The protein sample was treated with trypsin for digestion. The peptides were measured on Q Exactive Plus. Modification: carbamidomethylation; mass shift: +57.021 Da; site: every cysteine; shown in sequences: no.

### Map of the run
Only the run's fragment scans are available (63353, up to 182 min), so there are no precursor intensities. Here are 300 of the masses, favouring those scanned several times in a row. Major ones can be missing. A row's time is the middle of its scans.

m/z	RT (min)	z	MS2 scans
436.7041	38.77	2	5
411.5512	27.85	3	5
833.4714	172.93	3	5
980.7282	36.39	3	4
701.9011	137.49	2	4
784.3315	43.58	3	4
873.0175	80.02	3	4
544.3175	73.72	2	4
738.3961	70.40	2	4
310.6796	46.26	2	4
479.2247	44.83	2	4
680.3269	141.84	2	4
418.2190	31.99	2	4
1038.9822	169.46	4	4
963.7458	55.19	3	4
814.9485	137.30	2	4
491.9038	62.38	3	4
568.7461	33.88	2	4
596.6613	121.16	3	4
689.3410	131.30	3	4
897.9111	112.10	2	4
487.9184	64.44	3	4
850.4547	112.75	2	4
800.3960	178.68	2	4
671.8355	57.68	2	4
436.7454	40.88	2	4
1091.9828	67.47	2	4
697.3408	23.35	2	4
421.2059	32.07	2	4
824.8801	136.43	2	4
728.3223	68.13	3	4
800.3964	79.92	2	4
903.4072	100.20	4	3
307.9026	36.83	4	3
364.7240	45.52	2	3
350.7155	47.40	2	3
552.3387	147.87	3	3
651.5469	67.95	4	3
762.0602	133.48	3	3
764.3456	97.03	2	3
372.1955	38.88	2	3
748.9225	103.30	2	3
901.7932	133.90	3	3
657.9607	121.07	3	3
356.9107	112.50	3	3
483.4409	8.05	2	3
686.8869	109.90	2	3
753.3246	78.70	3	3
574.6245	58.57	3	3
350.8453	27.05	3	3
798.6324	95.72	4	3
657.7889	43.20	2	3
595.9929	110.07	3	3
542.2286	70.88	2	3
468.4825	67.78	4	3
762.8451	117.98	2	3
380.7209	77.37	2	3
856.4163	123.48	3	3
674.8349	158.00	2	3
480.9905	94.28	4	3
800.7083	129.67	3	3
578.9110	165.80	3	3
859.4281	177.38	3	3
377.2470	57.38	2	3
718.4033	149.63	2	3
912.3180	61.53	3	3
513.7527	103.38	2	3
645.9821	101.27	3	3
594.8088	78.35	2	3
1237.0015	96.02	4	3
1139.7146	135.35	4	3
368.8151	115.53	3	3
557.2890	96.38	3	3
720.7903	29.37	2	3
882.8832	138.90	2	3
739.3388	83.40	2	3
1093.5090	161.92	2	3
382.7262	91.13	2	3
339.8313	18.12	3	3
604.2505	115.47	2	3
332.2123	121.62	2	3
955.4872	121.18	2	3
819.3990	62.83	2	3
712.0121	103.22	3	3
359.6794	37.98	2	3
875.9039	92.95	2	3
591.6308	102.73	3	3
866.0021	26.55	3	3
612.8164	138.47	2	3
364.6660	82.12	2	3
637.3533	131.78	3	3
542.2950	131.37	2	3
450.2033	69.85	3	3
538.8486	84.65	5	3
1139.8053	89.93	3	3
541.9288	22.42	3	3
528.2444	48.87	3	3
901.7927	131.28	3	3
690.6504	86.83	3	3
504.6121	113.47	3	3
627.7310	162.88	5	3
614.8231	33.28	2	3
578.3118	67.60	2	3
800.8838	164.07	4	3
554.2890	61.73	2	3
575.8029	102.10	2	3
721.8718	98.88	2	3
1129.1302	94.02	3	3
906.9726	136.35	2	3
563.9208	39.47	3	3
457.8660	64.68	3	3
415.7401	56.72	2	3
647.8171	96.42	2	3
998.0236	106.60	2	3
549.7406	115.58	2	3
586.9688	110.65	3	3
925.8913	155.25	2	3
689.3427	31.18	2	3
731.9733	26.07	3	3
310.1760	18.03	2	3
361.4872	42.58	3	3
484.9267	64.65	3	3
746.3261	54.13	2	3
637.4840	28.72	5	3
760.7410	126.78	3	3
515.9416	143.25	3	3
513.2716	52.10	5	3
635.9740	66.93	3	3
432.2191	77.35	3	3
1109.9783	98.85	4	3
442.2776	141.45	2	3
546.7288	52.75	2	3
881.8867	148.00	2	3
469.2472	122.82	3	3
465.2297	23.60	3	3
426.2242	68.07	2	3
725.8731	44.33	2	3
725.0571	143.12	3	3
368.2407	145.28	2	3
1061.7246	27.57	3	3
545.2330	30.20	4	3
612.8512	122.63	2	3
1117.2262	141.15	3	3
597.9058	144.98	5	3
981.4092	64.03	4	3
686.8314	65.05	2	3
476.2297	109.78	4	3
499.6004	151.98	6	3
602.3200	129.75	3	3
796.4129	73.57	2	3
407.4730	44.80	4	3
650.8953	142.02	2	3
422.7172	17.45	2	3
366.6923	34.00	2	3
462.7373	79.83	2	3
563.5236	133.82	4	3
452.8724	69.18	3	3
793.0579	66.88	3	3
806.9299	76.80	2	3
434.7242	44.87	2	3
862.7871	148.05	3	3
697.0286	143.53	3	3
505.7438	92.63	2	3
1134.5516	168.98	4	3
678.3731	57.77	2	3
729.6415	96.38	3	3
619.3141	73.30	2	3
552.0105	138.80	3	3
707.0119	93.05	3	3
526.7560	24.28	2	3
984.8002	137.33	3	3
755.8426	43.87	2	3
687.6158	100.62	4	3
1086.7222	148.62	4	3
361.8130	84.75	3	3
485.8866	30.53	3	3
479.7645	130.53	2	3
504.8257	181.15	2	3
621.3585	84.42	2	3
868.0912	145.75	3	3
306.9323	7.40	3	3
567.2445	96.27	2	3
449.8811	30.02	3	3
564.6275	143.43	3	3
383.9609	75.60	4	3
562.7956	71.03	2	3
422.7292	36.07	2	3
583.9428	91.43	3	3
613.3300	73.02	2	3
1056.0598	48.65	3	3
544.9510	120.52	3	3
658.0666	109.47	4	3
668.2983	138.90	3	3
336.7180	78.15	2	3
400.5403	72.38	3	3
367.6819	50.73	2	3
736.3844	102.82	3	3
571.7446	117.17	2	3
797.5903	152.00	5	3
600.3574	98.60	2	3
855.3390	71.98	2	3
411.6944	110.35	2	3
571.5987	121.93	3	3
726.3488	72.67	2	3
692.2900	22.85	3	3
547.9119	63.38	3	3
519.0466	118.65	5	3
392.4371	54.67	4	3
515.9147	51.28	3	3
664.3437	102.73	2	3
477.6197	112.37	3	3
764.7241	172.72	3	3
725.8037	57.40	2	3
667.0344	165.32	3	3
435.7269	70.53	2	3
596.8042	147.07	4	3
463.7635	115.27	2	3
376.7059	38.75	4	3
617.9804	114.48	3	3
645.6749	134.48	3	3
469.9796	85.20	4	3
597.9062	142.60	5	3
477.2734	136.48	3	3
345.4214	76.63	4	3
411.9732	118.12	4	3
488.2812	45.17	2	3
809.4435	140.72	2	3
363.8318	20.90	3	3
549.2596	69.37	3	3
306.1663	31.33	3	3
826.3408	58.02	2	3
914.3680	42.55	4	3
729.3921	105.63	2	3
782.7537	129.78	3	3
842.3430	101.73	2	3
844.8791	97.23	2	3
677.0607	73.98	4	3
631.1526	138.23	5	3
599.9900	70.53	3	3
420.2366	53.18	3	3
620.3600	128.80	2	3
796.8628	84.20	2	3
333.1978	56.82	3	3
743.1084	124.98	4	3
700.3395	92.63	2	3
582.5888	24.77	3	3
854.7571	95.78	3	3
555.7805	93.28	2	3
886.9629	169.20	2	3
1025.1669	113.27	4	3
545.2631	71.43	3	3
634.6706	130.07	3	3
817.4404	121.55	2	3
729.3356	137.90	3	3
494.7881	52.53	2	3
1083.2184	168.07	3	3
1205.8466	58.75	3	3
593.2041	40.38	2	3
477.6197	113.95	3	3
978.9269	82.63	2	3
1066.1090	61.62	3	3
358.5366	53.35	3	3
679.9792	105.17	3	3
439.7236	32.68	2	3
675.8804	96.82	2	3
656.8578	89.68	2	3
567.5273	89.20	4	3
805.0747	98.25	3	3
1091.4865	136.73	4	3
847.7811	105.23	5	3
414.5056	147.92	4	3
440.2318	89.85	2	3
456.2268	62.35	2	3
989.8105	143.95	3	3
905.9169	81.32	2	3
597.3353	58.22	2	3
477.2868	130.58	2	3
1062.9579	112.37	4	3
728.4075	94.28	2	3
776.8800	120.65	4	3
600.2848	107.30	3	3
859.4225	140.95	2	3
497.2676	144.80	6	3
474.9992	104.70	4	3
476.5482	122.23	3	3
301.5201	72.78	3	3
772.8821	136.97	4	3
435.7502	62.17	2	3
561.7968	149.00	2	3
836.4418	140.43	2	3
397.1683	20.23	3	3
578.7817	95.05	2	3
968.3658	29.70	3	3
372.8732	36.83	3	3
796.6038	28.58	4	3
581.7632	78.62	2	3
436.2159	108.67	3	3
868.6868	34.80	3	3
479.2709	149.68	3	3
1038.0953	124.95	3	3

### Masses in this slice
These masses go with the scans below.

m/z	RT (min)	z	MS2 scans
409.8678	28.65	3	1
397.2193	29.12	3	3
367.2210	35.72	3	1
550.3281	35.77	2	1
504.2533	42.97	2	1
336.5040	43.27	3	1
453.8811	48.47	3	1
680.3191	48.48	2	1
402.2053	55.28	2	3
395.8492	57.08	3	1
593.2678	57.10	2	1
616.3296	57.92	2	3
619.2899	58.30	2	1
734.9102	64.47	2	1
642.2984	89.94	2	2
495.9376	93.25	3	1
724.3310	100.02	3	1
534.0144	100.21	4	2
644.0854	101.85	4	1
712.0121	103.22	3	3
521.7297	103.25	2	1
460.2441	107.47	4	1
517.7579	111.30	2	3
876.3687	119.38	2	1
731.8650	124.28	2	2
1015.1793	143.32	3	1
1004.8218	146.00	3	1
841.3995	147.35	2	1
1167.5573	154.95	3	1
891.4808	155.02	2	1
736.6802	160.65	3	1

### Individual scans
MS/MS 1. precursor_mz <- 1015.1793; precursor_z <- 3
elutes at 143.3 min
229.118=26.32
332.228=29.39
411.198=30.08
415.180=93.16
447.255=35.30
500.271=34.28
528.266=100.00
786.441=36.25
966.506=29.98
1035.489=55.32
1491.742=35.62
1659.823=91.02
Shortlist: {"DIEGLLSNLSVGGGAPAASAQVATETADDGKK isolated at M+1": "very likely"}
Peak labels: 229.118: b2; 332.228: y3; 415.180: b4; 447.255: y4; 500.271: a5; 528.266: b5; 1035.489: y10; 1491.742: y15; 1659.823: y17

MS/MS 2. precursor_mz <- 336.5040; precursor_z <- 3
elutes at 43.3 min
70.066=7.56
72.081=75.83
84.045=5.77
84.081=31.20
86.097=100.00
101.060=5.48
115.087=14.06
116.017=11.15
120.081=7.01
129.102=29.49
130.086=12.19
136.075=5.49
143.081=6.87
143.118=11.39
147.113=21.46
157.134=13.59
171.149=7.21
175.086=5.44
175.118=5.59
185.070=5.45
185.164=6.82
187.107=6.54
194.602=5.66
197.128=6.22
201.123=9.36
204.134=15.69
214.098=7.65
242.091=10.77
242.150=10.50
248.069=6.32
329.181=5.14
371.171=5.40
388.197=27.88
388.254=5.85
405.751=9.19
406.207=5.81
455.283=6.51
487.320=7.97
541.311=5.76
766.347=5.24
Shortlist: {"AAVSCLW[Oxidation]GK": "very likely"}
Peak labels: 72.081: immonium V; 84.081: immonium K-NH3; 86.097: immonium L/I; 115.087: a2; 129.102: y1-H2O; 130.086: y1-NH3; 143.081: b2; 147.113: y1; 187.107: y2-NH3; 204.134: y2; 242.150: b3; 248.069: internal-SC; 329.181: b4; 388.197: y3-H2O; 406.207: y3; 766.347: y6

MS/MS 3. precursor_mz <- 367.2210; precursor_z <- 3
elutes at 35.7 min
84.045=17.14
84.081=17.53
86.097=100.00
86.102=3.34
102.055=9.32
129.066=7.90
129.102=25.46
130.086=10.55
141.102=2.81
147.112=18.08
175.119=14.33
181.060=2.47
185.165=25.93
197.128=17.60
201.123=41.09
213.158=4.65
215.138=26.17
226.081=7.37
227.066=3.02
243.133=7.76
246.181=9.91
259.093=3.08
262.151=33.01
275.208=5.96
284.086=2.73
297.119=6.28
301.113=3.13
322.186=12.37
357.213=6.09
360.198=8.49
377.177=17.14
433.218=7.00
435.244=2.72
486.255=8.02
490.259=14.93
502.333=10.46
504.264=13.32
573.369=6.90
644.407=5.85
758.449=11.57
Shortlist: {"VLENAANIKK": "near certain"}
Peak labels: 84.045: immonium E-H2O; 84.081: immonium K-NH3; 86.097: immonium L/I; 102.055: immonium E; 129.102: y1-H2O; 130.086: y1-NH3; 147.112: y1; 185.165: a2; 213.158: b2; 275.208: y2; 435.244: y8-H2O++; 502.333: y4; 573.369: y5; 644.407: y6; 758.449: y7

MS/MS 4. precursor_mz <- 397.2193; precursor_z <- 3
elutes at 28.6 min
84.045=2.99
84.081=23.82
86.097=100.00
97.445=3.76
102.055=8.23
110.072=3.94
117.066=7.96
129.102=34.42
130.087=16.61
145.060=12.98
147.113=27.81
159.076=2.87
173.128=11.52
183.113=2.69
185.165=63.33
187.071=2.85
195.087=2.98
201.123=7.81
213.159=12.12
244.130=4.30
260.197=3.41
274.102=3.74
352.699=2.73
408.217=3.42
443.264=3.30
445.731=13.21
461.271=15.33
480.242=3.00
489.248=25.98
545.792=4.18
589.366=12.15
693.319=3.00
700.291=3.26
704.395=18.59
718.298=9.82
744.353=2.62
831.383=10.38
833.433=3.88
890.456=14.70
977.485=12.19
Shortlist: {"VLSGEDKSNIK": "near certain"}
Peak labels: 84.045: immonium E-H2O; 84.081: immonium K-NH3; 86.097: immonium L/I; 102.055: immonium E; 117.066: internal-SG-CO; 129.102: y1-H2O; 130.087: y1-NH3; 145.060: internal-SG; 147.113: y1; 159.076: internal-GE-CO; 173.128: internal-LS-CO; 183.113: internal-LS-H2O; 185.165: a2; 187.071: internal-GE; 201.123: internal-LS; 213.159: b2; 244.130: internal-DK; 260.197: y2; 274.102: internal-SGE; 352.699: y6++; 408.217: y7-H2O++; 443.264: y4-H2O; 445.731: y8++; 461.271: y4; 480.242: y9-H2O++; 489.248: y9++; 545.792: y10++; 589.366: y5; 704.395: y6; 833.433: y7; 890.456: y8; 977.485: y9

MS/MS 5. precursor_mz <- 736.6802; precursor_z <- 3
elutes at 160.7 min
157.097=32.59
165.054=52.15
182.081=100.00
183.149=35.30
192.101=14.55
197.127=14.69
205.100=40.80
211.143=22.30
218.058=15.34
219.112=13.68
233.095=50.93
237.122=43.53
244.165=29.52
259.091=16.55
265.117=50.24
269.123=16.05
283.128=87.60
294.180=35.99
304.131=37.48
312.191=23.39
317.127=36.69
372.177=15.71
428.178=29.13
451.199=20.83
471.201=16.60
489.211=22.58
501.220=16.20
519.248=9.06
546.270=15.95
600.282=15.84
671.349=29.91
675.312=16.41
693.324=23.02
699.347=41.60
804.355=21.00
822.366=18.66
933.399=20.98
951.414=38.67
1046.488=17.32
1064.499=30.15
Shortlist: {"TMAFLEEELPITACGVYTY": "near certain"}
Peak labels: 157.097: internal-GV; 182.081: y1; 183.149: internal-LP-CO; 205.100: a2; 211.143: internal-LP; 218.058: internal-CG; 219.112: internal-AF; 233.095: b2; 259.091: internal-EE; 265.117: y2-H2O; 283.128: y2; 294.180: internal-PIT-H2O; 304.131: b3; 312.191: internal-PIT; 317.127: internal-CGV; 372.177: internal-LEE; 428.178: y3-H2O; 451.199: b4; 501.220: internal-LEEE; 546.270: b5-H2O; 600.282: internal-PITACG; 675.312: b6-H2O; 693.324: b6; 804.355: b7-H2O; 822.366: b7; 933.399: b8-H2O; 951.414: b8; 1046.488: b9-H2O; 1064.499: b9

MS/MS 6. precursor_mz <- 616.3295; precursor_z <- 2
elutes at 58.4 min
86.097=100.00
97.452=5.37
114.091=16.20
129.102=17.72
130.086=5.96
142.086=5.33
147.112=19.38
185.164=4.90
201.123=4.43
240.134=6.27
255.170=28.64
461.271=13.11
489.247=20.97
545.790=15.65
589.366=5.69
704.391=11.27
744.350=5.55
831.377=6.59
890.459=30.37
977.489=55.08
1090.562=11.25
Against scan 4, the neutral mass is about 42.01 Da heavier. The peaks in common include scan 4's y1, y4, y5, y6, y8, y9, y9++ and y10++. Shifted by that mass: scan 4's b2 to 255.170.
Shortlist: {"[Acetyl]-VLSGEDKSNIK": "near certain"}
Peak labels: 86.097: immonium L/I; 114.091: a1; 129.102: y1-H2O; 130.086: y1-NH3; 142.086: b1; 147.112: y1; 201.123: internal-LS; 255.170: b2; 461.271: y4; 489.247: y9++; 545.790: y10++; 589.366: y5; 704.391: y6; 890.459: y8; 977.489: y9; 1090.562: y10

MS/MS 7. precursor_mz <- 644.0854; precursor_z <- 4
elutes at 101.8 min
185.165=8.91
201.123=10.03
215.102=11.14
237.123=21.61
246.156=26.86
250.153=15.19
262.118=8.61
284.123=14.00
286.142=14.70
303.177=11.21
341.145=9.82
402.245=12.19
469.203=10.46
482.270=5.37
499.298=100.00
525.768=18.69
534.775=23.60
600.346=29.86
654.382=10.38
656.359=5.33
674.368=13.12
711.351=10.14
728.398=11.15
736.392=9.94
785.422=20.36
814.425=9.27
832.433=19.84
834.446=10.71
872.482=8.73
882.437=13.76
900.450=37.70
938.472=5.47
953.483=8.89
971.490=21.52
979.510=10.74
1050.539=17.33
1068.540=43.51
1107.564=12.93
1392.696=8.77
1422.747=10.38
Shortlist: {"TKTETITGFQVDAIPAN[Deamidated]GQTPVQR": "near certain"}
Peak labels: 215.102: internal-VD; 250.153: y4++; 284.123: internal-PAN[Deamidated]; 303.177: y2; 341.145: internal-PAN[Deamidated]G; 402.245: y3; 469.203: internal-PAN[Deamidated]GQ; 482.270: y4-NH3; 499.298: y4; 525.768: y10-H2O++; 534.775: y10++; 600.346: y5; 656.359: b6-H2O; 674.368: b6; 728.398: y6; 785.422: y7; 814.425: b8-H2O; 832.433: b8; 882.437: y8-H2O; 900.450: y8; 953.483: y9-H2O; 971.490: y9; 979.510: b9; 1050.539: y10-H2O; 1068.540: y10; 1107.564: b10; 1392.696: b13

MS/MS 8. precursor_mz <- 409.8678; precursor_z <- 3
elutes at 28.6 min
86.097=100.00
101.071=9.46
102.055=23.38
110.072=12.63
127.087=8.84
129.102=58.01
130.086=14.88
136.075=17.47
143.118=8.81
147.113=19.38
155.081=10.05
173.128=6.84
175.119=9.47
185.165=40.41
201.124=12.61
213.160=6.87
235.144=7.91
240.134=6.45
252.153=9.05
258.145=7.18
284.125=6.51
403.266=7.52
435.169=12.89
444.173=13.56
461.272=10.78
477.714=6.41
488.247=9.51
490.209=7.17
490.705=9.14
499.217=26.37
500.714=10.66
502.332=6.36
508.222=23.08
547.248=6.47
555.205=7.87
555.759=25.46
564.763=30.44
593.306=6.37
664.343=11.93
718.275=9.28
Shortlist: {"VLSGEDKSNIK plus a calcium ion in place of two protons (+37.947 Da), site not determined": "toss-up"}
Peak labels: 86.097: immonium L/I; 129.102: y1-H2O; 130.086: y1-NH3; 147.113: y1; 173.128: internal-LS-CO; 185.165: a2; 201.124: internal-LS; 213.160: b2; 240.134: internal-LSG-H2O; 258.145: internal-LSG; 461.272: y4; 499.217: y9-H2O++; 508.222: y9++; 555.759: y10-H2O++; 564.763: y10++

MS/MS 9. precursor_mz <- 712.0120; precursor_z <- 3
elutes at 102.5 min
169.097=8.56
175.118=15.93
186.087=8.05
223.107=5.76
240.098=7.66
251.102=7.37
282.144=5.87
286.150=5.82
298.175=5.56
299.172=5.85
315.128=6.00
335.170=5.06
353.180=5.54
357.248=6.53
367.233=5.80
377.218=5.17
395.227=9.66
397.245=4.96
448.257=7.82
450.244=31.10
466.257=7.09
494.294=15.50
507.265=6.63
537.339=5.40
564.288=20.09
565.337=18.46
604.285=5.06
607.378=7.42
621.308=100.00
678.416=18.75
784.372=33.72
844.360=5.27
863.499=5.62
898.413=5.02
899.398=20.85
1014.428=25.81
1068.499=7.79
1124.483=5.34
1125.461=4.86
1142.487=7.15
Shortlist: {"APPSIVLGQEQDN[Deamidated]YGGGFQR": "near certain"}
Peak labels: 169.097: b2; 175.118: y1; 186.087: internal-GQ; 282.144: internal-PPS; 286.150: y2-NH3; 298.175: internal-PSI; 299.172: internal-LGQ; 315.128: internal-GQE; 335.170: b4-H2O; 353.180: b4; 395.227: internal-PPSI; 397.245: internal-PSIV; 448.257: b5-H2O; 450.244: y3; 494.294: internal-PPSIV; 507.265: y4; 537.339: a6; 564.288: y5; 565.337: b6; 604.285: y6-NH3; 607.378: internal-PPSIVL; 621.308: y6; 678.416: b7; 784.372: y7; 863.499: b9; 899.398: y8; 1014.428: y9; 1125.461: y10-NH3; 1142.487: y10

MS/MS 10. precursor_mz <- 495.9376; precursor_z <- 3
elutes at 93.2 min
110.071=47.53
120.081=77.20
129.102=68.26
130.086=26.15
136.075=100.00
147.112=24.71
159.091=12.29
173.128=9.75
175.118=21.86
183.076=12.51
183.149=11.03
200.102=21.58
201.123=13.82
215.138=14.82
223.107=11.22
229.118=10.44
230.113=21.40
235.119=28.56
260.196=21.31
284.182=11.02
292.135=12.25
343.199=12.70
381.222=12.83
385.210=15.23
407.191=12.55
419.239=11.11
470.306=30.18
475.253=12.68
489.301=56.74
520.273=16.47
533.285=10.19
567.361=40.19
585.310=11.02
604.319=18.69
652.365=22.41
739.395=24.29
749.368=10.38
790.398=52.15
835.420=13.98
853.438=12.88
Shortlist: {"YKDLLNSYTQLK": "near certain"}
Peak labels: 129.102: y1-H2O; 130.086: y1-NH3; 136.075: immonium Y; 147.112: y1; 260.196: y2; 343.199: internal-TQL; 407.191: b3; 475.253: y8-NH3++; 489.301: y4; 520.273: b4; 652.365: y5; 739.395: y6; 835.420: y7-H2O; 853.438: y7

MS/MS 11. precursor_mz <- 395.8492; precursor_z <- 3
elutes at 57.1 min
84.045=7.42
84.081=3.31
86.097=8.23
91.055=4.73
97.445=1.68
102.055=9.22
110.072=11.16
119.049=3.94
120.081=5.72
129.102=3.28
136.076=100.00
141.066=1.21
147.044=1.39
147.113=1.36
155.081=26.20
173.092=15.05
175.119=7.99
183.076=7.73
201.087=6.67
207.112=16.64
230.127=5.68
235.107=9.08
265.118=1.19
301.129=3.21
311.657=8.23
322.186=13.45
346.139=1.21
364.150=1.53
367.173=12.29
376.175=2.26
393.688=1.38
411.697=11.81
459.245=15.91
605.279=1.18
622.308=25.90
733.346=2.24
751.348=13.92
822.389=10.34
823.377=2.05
Shortlist: {"EAYAEYHFR": "near certain"}
Peak labels: 84.045: immonium E-H2O; 102.055: a1; 110.072: immonium H; 120.081: immonium F; 136.076: immonium Y; 173.092: a2; 175.119: y1; 183.076: b2-H2O; 201.087: b2; 207.112: internal-AY-CO; 230.127: y3++; 235.107: internal-AY; 301.129: internal-YH; 311.657: y4++; 322.186: y2; 346.139: b3-H2O; 364.150: b3; 367.173: y5-H2O++; 376.175: y5++; 411.697: y6++; 459.245: y3; 605.279: y4-NH3; 622.308: y4; 733.346: y5-H2O; 751.348: y5; 822.389: y6

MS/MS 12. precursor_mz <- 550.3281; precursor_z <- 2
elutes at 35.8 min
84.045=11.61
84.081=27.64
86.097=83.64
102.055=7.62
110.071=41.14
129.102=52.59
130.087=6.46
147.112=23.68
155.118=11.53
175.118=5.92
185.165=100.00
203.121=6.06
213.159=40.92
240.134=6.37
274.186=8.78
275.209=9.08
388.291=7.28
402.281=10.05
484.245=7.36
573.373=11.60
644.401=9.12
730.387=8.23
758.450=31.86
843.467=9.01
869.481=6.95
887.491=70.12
The same neutral mass as scan 3, at another charge and at about the same time. Recurring here: that scan's b2, y1, y2, y5, y6 and y7.
Shortlist: {"VLENAANIKK": "near certain"}
Peak labels: 84.045: immonium E-H2O; 84.081: immonium K-NH3; 86.097: immonium L/I; 102.055: immonium E; 129.102: y1-H2O; 130.087: y1-NH3; 147.112: y1; 185.165: a2; 213.159: b2; 275.209: y2; 388.291: y3; 573.373: y5; 644.401: y6; 758.450: y7; 869.481: y8-H2O; 887.491: y8

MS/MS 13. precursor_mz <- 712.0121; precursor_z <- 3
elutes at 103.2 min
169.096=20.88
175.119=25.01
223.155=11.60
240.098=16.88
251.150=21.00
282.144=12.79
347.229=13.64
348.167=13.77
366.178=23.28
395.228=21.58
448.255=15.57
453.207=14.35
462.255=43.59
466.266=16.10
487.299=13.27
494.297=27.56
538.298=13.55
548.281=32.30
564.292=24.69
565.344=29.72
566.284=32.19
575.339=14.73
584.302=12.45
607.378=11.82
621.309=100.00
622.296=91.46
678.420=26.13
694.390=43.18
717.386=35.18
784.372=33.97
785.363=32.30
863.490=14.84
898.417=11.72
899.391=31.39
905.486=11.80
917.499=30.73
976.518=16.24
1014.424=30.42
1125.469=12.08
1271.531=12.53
The same precursor as scan 9. The peaks in common include scan 9's b7, b9, y1, y5, y6, y7, y8 and y9.
Shortlist: {"APPSIVLGQEQDN[Deamidated]YGGGFQR": "very likely"}
Peak labels: 169.096: b2; 175.119: y1; 282.144: internal-PPS; 395.228: internal-PPSI; 448.255: b5-H2O; 466.266: b5; 494.297: internal-PPSIV; 564.292: y5; 565.344: b6; 607.378: internal-PPSIVL; 621.309: y6; 678.420: b7; 784.372: y7; 785.363: y14++; 863.490: b9; 899.391: y8; 1014.424: y9; 1125.469: y10-NH3; 1271.531: y11

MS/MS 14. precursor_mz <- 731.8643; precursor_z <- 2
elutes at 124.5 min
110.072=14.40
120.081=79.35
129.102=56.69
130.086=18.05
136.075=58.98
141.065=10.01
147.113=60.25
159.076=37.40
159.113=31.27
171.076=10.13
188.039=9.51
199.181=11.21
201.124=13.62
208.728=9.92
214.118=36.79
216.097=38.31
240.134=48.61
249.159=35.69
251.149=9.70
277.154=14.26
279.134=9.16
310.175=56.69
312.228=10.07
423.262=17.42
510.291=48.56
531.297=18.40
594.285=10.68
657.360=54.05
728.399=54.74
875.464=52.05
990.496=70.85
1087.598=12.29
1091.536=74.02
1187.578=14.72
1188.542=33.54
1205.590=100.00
Shortlist: {"ASVNTDFAFSLYK": "near certain"}
Peak labels: 120.081: immonium F; 129.102: y1-H2O; 130.086: y1-NH3; 136.075: immonium Y; 141.065: b2-H2O; 147.113: y1; 159.076: b2; 201.124: internal-SL; 214.118: internal-VN; 216.097: internal-NT; 240.134: b3-H2O; 249.159: internal-LY-CO; 277.154: internal-LY; 310.175: y2; 423.262: y3; 510.291: y4; 594.285: y10-H2O++; 657.360: y5; 728.399: y6; 875.464: y7; 990.496: y8; 1091.536: y9; 1187.578: y10-H2O; 1188.542: y10-NH3; 1205.590: y10

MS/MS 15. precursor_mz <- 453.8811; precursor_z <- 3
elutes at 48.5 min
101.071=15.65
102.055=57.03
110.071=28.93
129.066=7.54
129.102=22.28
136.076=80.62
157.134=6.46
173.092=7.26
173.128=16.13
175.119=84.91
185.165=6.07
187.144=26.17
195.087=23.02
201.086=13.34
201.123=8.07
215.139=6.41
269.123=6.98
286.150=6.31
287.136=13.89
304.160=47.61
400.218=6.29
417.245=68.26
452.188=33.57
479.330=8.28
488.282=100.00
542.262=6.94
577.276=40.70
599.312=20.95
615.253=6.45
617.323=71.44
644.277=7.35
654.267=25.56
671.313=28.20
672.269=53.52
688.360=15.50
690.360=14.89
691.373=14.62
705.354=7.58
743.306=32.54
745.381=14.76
Shortlist: {"GHGAEYGAEALER": "near certain"}
Peak labels: 101.071: internal-GA-CO; 102.055: immonium E; 110.071: immonium H; 129.066: internal-GA; 136.076: immonium Y; 173.092: internal-AE-CO; 175.119: y1; 195.087: b2; 201.086: internal-AE; 286.150: y2-H2O; 287.136: y2-NH3; 304.160: y2; 400.218: y3-NH3; 417.245: y3; 452.188: b5; 488.282: y4; 599.312: y5-H2O; 615.253: b6; 617.323: y5; 644.277: a7; 654.267: b7-H2O; 672.269: b7; 688.360: y6; 743.306: b8; 745.381: y7

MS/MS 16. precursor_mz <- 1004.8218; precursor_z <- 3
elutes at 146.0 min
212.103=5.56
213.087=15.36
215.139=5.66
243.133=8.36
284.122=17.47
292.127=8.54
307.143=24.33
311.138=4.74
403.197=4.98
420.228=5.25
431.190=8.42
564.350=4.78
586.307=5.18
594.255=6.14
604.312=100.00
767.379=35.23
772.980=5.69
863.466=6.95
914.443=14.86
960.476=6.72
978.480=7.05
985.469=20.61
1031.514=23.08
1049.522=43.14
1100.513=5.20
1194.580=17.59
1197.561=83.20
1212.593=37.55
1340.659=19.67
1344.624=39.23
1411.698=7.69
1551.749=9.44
Shortlist: {"ELILEHQDAYQAGTVFPDAFYPSICK": "near certain"}
Peak labels: 213.087: internal-PD; 215.139: a2; 243.133: b2; 284.122: internal-PDA; 292.127: internal-YQ; 307.143: y2; 311.138: internal-FY; 403.197: y3-NH3; 420.228: y3; 431.190: internal-FPDA; 586.307: y5-H2O; 594.255: internal-PDAFY; 604.312: y5; 767.379: y6; 863.466: b7; 914.443: y7; 960.476: b8-H2O; 978.480: b8; 985.469: y8; 1031.514: b9-H2O; 1049.522: b9; 1100.513: y9; 1194.580: b10-H2O; 1197.561: y10; 1212.593: b10; 1340.659: b11; 1344.624: y11; 1411.698: b12; 1551.749: b14-H2O

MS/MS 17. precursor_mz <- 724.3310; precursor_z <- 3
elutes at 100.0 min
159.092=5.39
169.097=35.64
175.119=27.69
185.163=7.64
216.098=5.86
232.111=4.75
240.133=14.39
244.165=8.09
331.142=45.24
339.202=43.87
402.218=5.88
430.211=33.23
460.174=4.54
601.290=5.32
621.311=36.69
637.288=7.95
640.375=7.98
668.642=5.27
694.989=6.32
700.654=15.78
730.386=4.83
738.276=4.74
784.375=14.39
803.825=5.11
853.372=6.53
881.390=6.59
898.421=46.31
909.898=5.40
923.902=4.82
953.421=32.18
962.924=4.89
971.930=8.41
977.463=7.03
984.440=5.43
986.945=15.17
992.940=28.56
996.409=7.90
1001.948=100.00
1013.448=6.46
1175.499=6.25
Compared with scan 13, this peptide measures about 36.96 Da heavier. The peaks in common include that scan's b2, y1, y6 and y7. Shifted by that mass, divided by the ion's charge: scan 13's y14++ to 803.825.
Shortlist: {"APPSIVLGQEQDNYGGGFQR with a calcium ion in place of two protons (+37.947 Da) (unlocalised)": "very likely"}
Peak labels: 169.097: b2; 175.119: y1; 621.311: y6; 700.654: y19+++; 738.276: y13-H2O++; 784.375: y7; 803.825: y14++; 853.372: y15++; 881.390: y8-NH3; 898.421: y8; 909.898: y16++; 953.421: y17++; 992.940: y18-H2O++; 996.409: y9-NH3; 1001.948: y18++; 1013.448: y9

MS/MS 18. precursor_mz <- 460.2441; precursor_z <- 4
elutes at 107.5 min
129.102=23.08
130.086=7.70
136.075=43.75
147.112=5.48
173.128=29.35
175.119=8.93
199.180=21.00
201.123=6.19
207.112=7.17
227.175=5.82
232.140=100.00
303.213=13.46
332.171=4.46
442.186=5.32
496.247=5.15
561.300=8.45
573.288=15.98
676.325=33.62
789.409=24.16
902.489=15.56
Shortlist: {"SDKELYSILLDEEKR": "near certain"}
Peak labels: 136.075: immonium Y; 173.128: internal-SI-CO; 175.119: y1; 199.180: internal-IL-CO; 201.123: internal-SI; 227.175: internal-IL; 303.213: y2; 561.300: y4; 573.288: b5; 676.325: y5; 789.409: y6; 902.489: y7

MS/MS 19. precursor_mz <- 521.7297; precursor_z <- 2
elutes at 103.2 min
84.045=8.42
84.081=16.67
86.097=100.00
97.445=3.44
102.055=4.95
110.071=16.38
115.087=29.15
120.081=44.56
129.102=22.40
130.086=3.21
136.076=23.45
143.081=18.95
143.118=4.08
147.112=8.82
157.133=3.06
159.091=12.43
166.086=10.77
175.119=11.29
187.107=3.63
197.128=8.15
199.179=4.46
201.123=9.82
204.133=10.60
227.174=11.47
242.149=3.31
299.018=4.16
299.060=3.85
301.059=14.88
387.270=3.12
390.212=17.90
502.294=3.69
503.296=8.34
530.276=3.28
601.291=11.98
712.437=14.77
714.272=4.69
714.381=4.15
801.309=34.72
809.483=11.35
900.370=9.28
Shortlist: no confident match

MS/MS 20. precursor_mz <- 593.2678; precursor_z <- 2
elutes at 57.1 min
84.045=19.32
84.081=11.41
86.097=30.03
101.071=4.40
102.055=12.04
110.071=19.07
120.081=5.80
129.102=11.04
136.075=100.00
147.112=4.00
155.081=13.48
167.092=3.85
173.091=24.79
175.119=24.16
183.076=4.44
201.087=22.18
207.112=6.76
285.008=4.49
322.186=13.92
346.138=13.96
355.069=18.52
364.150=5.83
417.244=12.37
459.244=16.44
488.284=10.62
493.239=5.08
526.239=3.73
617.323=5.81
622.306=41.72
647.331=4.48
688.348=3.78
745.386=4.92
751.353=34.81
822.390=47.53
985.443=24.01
Same neutral mass as scan 11, in a different charge state and at about the same time. Recurring here: scan 11's b2, b3, y1, y2, y3, y4, y5 and y6.
Shortlist: {"EAYAEYHFR": "near certain"}
Peak labels: 84.045: immonium E-H2O; 102.055: a1; 110.071: immonium H; 120.081: immonium F; 136.075: immonium Y; 173.091: a2; 175.119: y1; 183.076: b2-H2O; 201.087: b2; 322.186: y2; 346.138: b3-H2O; 364.150: b3; 459.244: y3; 622.306: y4; 751.353: y5; 822.390: y6; 985.443: y7

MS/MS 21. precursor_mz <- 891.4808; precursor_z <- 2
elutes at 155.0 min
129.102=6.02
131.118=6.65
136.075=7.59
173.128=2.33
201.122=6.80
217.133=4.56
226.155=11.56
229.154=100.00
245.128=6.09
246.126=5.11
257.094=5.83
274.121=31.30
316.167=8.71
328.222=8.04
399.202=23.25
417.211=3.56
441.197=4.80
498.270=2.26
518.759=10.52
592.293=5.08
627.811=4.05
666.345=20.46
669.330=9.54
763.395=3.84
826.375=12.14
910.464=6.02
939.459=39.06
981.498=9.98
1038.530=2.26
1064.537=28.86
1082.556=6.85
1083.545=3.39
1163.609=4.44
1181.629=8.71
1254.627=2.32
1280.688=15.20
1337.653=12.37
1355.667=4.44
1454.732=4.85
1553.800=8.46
Shortlist: {"ICPKPDDLPFATVVPL": "near certain"}
Peak labels: 173.128: internal-TV-CO; 201.122: internal-TV; 217.133: internal-PF-CO; 226.155: internal-PK; 229.154: y2; 245.128: internal-PF; 246.126: a2; 274.121: b2; 316.167: internal-PFA; 328.222: y3; 417.211: internal-PFAT; 441.197: internal-PDDL; 518.759: b9++; 592.293: b10++; 627.811: b11++; 666.345: internal-PKPDDL; 669.330: b12-H2O++; 826.375: b7; 939.459: b8; 1254.627: b11; 1337.653: b12-H2O; 1355.667: b12; 1454.732: b13; 1553.800: b14

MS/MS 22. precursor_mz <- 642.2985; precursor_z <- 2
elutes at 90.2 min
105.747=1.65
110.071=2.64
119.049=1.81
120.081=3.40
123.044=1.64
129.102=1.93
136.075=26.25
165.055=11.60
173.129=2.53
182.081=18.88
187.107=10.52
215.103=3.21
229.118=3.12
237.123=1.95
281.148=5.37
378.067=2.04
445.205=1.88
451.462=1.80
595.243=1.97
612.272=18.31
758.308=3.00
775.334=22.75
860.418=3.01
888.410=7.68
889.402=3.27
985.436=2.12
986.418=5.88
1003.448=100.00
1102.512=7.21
Shortlist: {"NPREDYLDVY": "near certain"}
Peak labels: 136.075: immonium Y; 182.081: y1; 187.107: internal-DV-CO; 215.103: internal-DV; 229.118: internal-LD; 281.148: y2; 595.243: b5-NH3; 612.272: b5; 758.308: b6-NH3; 775.334: b6; 860.418: a7; 888.410: b7; 985.436: b8-H2O; 986.418: b8-NH3; 1003.448: b8; 1102.512: b9

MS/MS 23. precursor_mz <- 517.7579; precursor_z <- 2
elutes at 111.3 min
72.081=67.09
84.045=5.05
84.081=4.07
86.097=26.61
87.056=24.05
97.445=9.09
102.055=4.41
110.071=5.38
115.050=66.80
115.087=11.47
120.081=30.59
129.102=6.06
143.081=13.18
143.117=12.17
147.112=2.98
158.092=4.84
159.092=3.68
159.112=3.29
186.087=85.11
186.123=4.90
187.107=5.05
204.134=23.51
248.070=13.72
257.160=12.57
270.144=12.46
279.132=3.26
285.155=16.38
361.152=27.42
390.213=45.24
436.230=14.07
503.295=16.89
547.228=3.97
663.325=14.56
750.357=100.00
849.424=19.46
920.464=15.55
Shortlist: {"[Carbamyl]-AAVSCLWGK": "very likely"}
Peak labels: 72.081: immonium V; 84.081: immonium K-NH3; 86.097: immonium L/I; 87.056: a1; 115.050: b1; 129.102: y1-H2O; 147.112: y1; 158.092: a2; 159.092: immonium W; 186.087: b2; 186.123: y2-H2O; 187.107: y2-NH3; 204.134: y2; 248.070: internal-SC; 257.160: a3; 285.155: b3; 361.152: internal-SCL; 390.213: y3; 503.295: y4; 547.228: internal-SCLW; 663.325: y5; 750.357: y6; 849.424: y7; 920.464: y8

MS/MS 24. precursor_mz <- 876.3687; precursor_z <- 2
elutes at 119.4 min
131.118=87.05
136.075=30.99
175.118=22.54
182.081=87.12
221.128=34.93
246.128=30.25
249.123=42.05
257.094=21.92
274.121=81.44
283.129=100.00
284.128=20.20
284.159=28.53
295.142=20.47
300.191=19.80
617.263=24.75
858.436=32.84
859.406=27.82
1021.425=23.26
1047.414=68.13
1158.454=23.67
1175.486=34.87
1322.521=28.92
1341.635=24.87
Shortlist: {"LCTNNFHCQFFTY": "near certain"}
Peak labels: 136.075: immonium Y; 182.081: y1; 221.128: internal-FT-CO; 246.128: a2; 249.123: internal-FT; 274.121: b2; 283.129: y2; 295.142: internal-FF; 1047.414: b8; 1158.454: b9-NH3

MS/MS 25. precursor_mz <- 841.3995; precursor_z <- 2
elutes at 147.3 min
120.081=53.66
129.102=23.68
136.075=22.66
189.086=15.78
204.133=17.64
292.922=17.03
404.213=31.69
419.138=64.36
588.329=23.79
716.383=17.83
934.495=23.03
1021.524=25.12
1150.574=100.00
Shortlist: {"TSDDIESAFQALAEGK": "near certain"}
Peak labels: 120.081: immonium F; 129.102: y1-H2O; 189.086: b2; 204.133: y2; 404.213: y4; 419.138: b4; 588.329: y6; 716.383: y7; 934.495: y9; 1021.524: y10; 1150.574: y11

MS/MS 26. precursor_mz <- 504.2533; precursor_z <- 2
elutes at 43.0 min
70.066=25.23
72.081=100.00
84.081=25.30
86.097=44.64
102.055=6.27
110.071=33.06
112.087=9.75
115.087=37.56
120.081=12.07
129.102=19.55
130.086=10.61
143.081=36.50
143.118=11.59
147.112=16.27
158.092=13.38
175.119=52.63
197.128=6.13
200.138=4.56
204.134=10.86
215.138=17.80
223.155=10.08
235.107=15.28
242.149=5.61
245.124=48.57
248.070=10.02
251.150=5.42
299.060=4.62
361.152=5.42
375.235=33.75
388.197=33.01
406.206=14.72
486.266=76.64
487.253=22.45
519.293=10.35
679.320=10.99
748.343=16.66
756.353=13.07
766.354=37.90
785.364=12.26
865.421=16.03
The same neutral mass as scan 2, at another charge and at about the same time. The peaks in common include that scan's b2, b3, y1, y2, y3 and y6.
Shortlist: {"AAVSCLW[Oxidation]GK": "very likely"}
Peak labels: 72.081: immonium V; 84.081: immonium K-NH3; 86.097: immonium L/I; 115.087: a2; 129.102: y1-H2O; 130.086: y1-NH3; 143.081: b2; 147.112: y1; 204.134: y2; 242.149: b3; 248.070: internal-SC; 361.152: internal-SCL; 388.197: y3-H2O; 406.206: y3; 519.293: y4; 679.320: y5; 748.343: y6-H2O; 766.354: y6; 865.421: y7

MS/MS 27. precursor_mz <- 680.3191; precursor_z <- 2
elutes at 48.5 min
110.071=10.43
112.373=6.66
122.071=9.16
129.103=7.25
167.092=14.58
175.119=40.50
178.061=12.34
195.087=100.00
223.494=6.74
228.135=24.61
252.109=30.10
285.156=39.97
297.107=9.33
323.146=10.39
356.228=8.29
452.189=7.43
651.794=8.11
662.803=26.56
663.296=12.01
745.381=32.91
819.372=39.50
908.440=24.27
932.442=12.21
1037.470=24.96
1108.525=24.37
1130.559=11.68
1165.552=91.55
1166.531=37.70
Same neutral mass as scan 15, in a different charge state and at about the same time. Recurring here: scan 15's b2, b5, y1 and y7.
Shortlist: {"GHGAEYGAEALER": "near certain"}
Peak labels: 110.071: immonium H; 167.092: a2; 175.119: y1; 195.087: b2; 252.109: b3; 323.146: b4; 452.189: b5; 745.381: y7; 908.440: y8; 1108.525: y10; 1165.552: y11

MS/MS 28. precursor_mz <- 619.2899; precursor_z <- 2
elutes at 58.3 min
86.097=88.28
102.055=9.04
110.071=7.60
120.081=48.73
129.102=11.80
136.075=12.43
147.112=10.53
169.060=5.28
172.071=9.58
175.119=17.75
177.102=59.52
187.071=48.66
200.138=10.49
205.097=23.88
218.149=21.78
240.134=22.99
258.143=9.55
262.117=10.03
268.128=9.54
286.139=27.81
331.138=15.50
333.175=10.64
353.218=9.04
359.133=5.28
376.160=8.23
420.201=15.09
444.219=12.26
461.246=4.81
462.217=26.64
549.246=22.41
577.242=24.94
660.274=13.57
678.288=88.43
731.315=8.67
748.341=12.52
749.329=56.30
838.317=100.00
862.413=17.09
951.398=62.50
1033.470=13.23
Shortlist: {"GFGNIATN[Deamidated]EDAK": "near certain"}
Peak labels: 86.097: immonium L/I; 102.055: immonium E; 120.081: immonium F; 129.102: y1-H2O; 147.112: y1; 172.071: internal-GN; 177.102: a2; 187.071: internal-DA; 200.138: y2-H2O; 205.097: b2; 218.149: y2; 262.117: b3; 331.138: y6-NH3++; 333.175: y3; 359.133: b4-NH3; 376.160: b4; 462.217: y4; 577.242: y5; 660.274: y6-H2O; 678.288: y6; 731.315: y7-H2O; 749.329: y7; 862.413: y8; 1033.470: y10

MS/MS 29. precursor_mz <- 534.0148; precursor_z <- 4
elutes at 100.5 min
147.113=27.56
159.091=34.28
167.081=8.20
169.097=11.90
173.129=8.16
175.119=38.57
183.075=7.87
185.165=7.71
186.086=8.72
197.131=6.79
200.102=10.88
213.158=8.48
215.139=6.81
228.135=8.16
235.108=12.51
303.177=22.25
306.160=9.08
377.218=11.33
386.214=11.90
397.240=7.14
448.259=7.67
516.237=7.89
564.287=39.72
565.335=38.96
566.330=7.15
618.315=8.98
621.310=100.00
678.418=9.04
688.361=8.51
Against scan 9, this peptide measures about 0.98 Da lighter. Shared peaks include scan 9's b2, b6, b7, y1, y5 and y6.
Shortlist: {"APPSIVLGQEQDNYGGGFQR": "very likely"}
Peak labels: 169.097: b2; 175.119: y1; 185.165: internal-IV-CO; 186.086: internal-GQ; 213.158: internal-IV; 303.177: y2; 448.259: b5-H2O; 564.287: y5; 565.335: b6; 621.310: y6; 678.418: b7

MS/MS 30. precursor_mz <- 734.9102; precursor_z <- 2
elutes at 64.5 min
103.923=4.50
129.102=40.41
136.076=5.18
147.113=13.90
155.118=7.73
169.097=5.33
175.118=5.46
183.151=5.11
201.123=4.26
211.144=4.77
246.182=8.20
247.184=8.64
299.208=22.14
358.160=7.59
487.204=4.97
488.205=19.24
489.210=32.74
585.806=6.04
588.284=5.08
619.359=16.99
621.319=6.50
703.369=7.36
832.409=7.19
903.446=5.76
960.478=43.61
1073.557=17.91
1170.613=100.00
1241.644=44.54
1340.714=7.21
Shortlist: {"KVAPLGAELQESAR": "near certain"}
Peak labels: 169.097: internal-AP; 175.118: y1; 211.144: b2-NH3; 299.208: b3; 585.806: y11++; 621.319: y12++; 703.369: y6; 832.409: y7; 903.446: y8; 960.478: y9; 1073.557: y10; 1170.613: y11; 1241.644: y12; 1340.714: y13

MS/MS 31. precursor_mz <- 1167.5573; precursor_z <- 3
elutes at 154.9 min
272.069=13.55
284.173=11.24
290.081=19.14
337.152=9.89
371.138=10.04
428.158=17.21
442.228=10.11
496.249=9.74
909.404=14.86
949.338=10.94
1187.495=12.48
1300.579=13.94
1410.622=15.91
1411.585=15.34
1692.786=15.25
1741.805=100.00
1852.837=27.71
Shortlist: {"ECVGFGASQEVVVGLVQPSSAVLYDYYSPDHK": "toss-up"}
Peak labels: 272.069: b2-H2O; 284.173: y2; 290.081: b2; 371.138: b3-H2O; 428.158: b4-H2O; 442.228: internal-PSSAV; 496.249: y4; 909.404: y7; 1187.495: y9; 1300.579: y10; 1741.805: y15; 1852.837: y16-NH3

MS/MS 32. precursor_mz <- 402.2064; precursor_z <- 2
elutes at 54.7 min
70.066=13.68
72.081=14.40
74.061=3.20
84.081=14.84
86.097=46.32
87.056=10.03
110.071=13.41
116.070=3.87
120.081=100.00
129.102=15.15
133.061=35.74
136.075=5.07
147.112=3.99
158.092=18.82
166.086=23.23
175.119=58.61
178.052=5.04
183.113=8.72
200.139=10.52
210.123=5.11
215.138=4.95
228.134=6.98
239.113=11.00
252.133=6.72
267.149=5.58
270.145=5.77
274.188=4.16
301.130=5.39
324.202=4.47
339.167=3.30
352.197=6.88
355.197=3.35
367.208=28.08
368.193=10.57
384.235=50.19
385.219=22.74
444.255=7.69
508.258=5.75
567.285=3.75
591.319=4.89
Shortlist: {"THITNAF": "long shot"}
Peak labels: 74.061: a1; 86.097: immonium L/I; 87.056: immonium N; 110.071: immonium H; 120.081: immonium F; 166.086: y1; 239.113: b2; 324.202: a3; 352.197: b3; 567.285: b5

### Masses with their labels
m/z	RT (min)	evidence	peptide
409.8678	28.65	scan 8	VLSGEDKSNIK plus a calcium ion in place of two protons (+37.947 Da), site not determined (only a guess)
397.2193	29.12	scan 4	VLSGEDKSNIK
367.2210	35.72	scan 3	VLENAANIKK
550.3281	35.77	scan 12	VLENAANIKK
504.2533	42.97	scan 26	AAVSCLW[Oxidation]GK
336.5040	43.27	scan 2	AAVSCLW[Oxidation]GK
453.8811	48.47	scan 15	GHGAEYGAEALER
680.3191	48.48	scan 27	GHGAEYGAEALER
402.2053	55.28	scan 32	THITNAF (only a guess)
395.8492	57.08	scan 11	EAYAEYHFR
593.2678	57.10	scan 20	EAYAEYHFR
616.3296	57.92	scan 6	[Acetyl]-VLSGEDKSNIK
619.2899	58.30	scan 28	GFGNIATN[Deamidated]EDAK
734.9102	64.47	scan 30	KVAPLGAELQESAR
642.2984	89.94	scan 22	NPREDYLDVY
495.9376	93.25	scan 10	YKDLLNSYTQLK
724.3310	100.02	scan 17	APPSIVLGQEQDNYGGGFQR + a calcium ion in place of two protons (+37.947 Da) (site open)
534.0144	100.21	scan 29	APPSIVLGQEQDNYGGGFQR
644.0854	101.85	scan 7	TKTETITGFQVDAIPAN[Deamidated]GQTPVQR
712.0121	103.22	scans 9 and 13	APPSIVLGQEQDN[Deamidated]YGGGFQR
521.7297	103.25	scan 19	not assigned
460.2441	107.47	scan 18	SDKELYSILLDEEKR
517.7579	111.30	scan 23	[Carbamyl]-AAVSCLWGK
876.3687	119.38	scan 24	LCTNNFHCQFFTY
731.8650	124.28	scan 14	ASVNTDFAFSLYK
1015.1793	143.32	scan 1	DIEGLLSNLSVGGGAPAASAQVATETADDGKK isolated at M+1
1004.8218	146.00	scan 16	ELILEHQDAYQAGTVFPDAFYPSICK
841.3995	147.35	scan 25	TSDDIESAFQALAEGK
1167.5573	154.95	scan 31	ECVGFGASQEVVVGLVQPSSAVLYDYYSPDHK (uncertain)
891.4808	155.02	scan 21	ICPKPDDLPFATVVPL
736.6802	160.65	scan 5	TMAFLEEELPITACGVYTY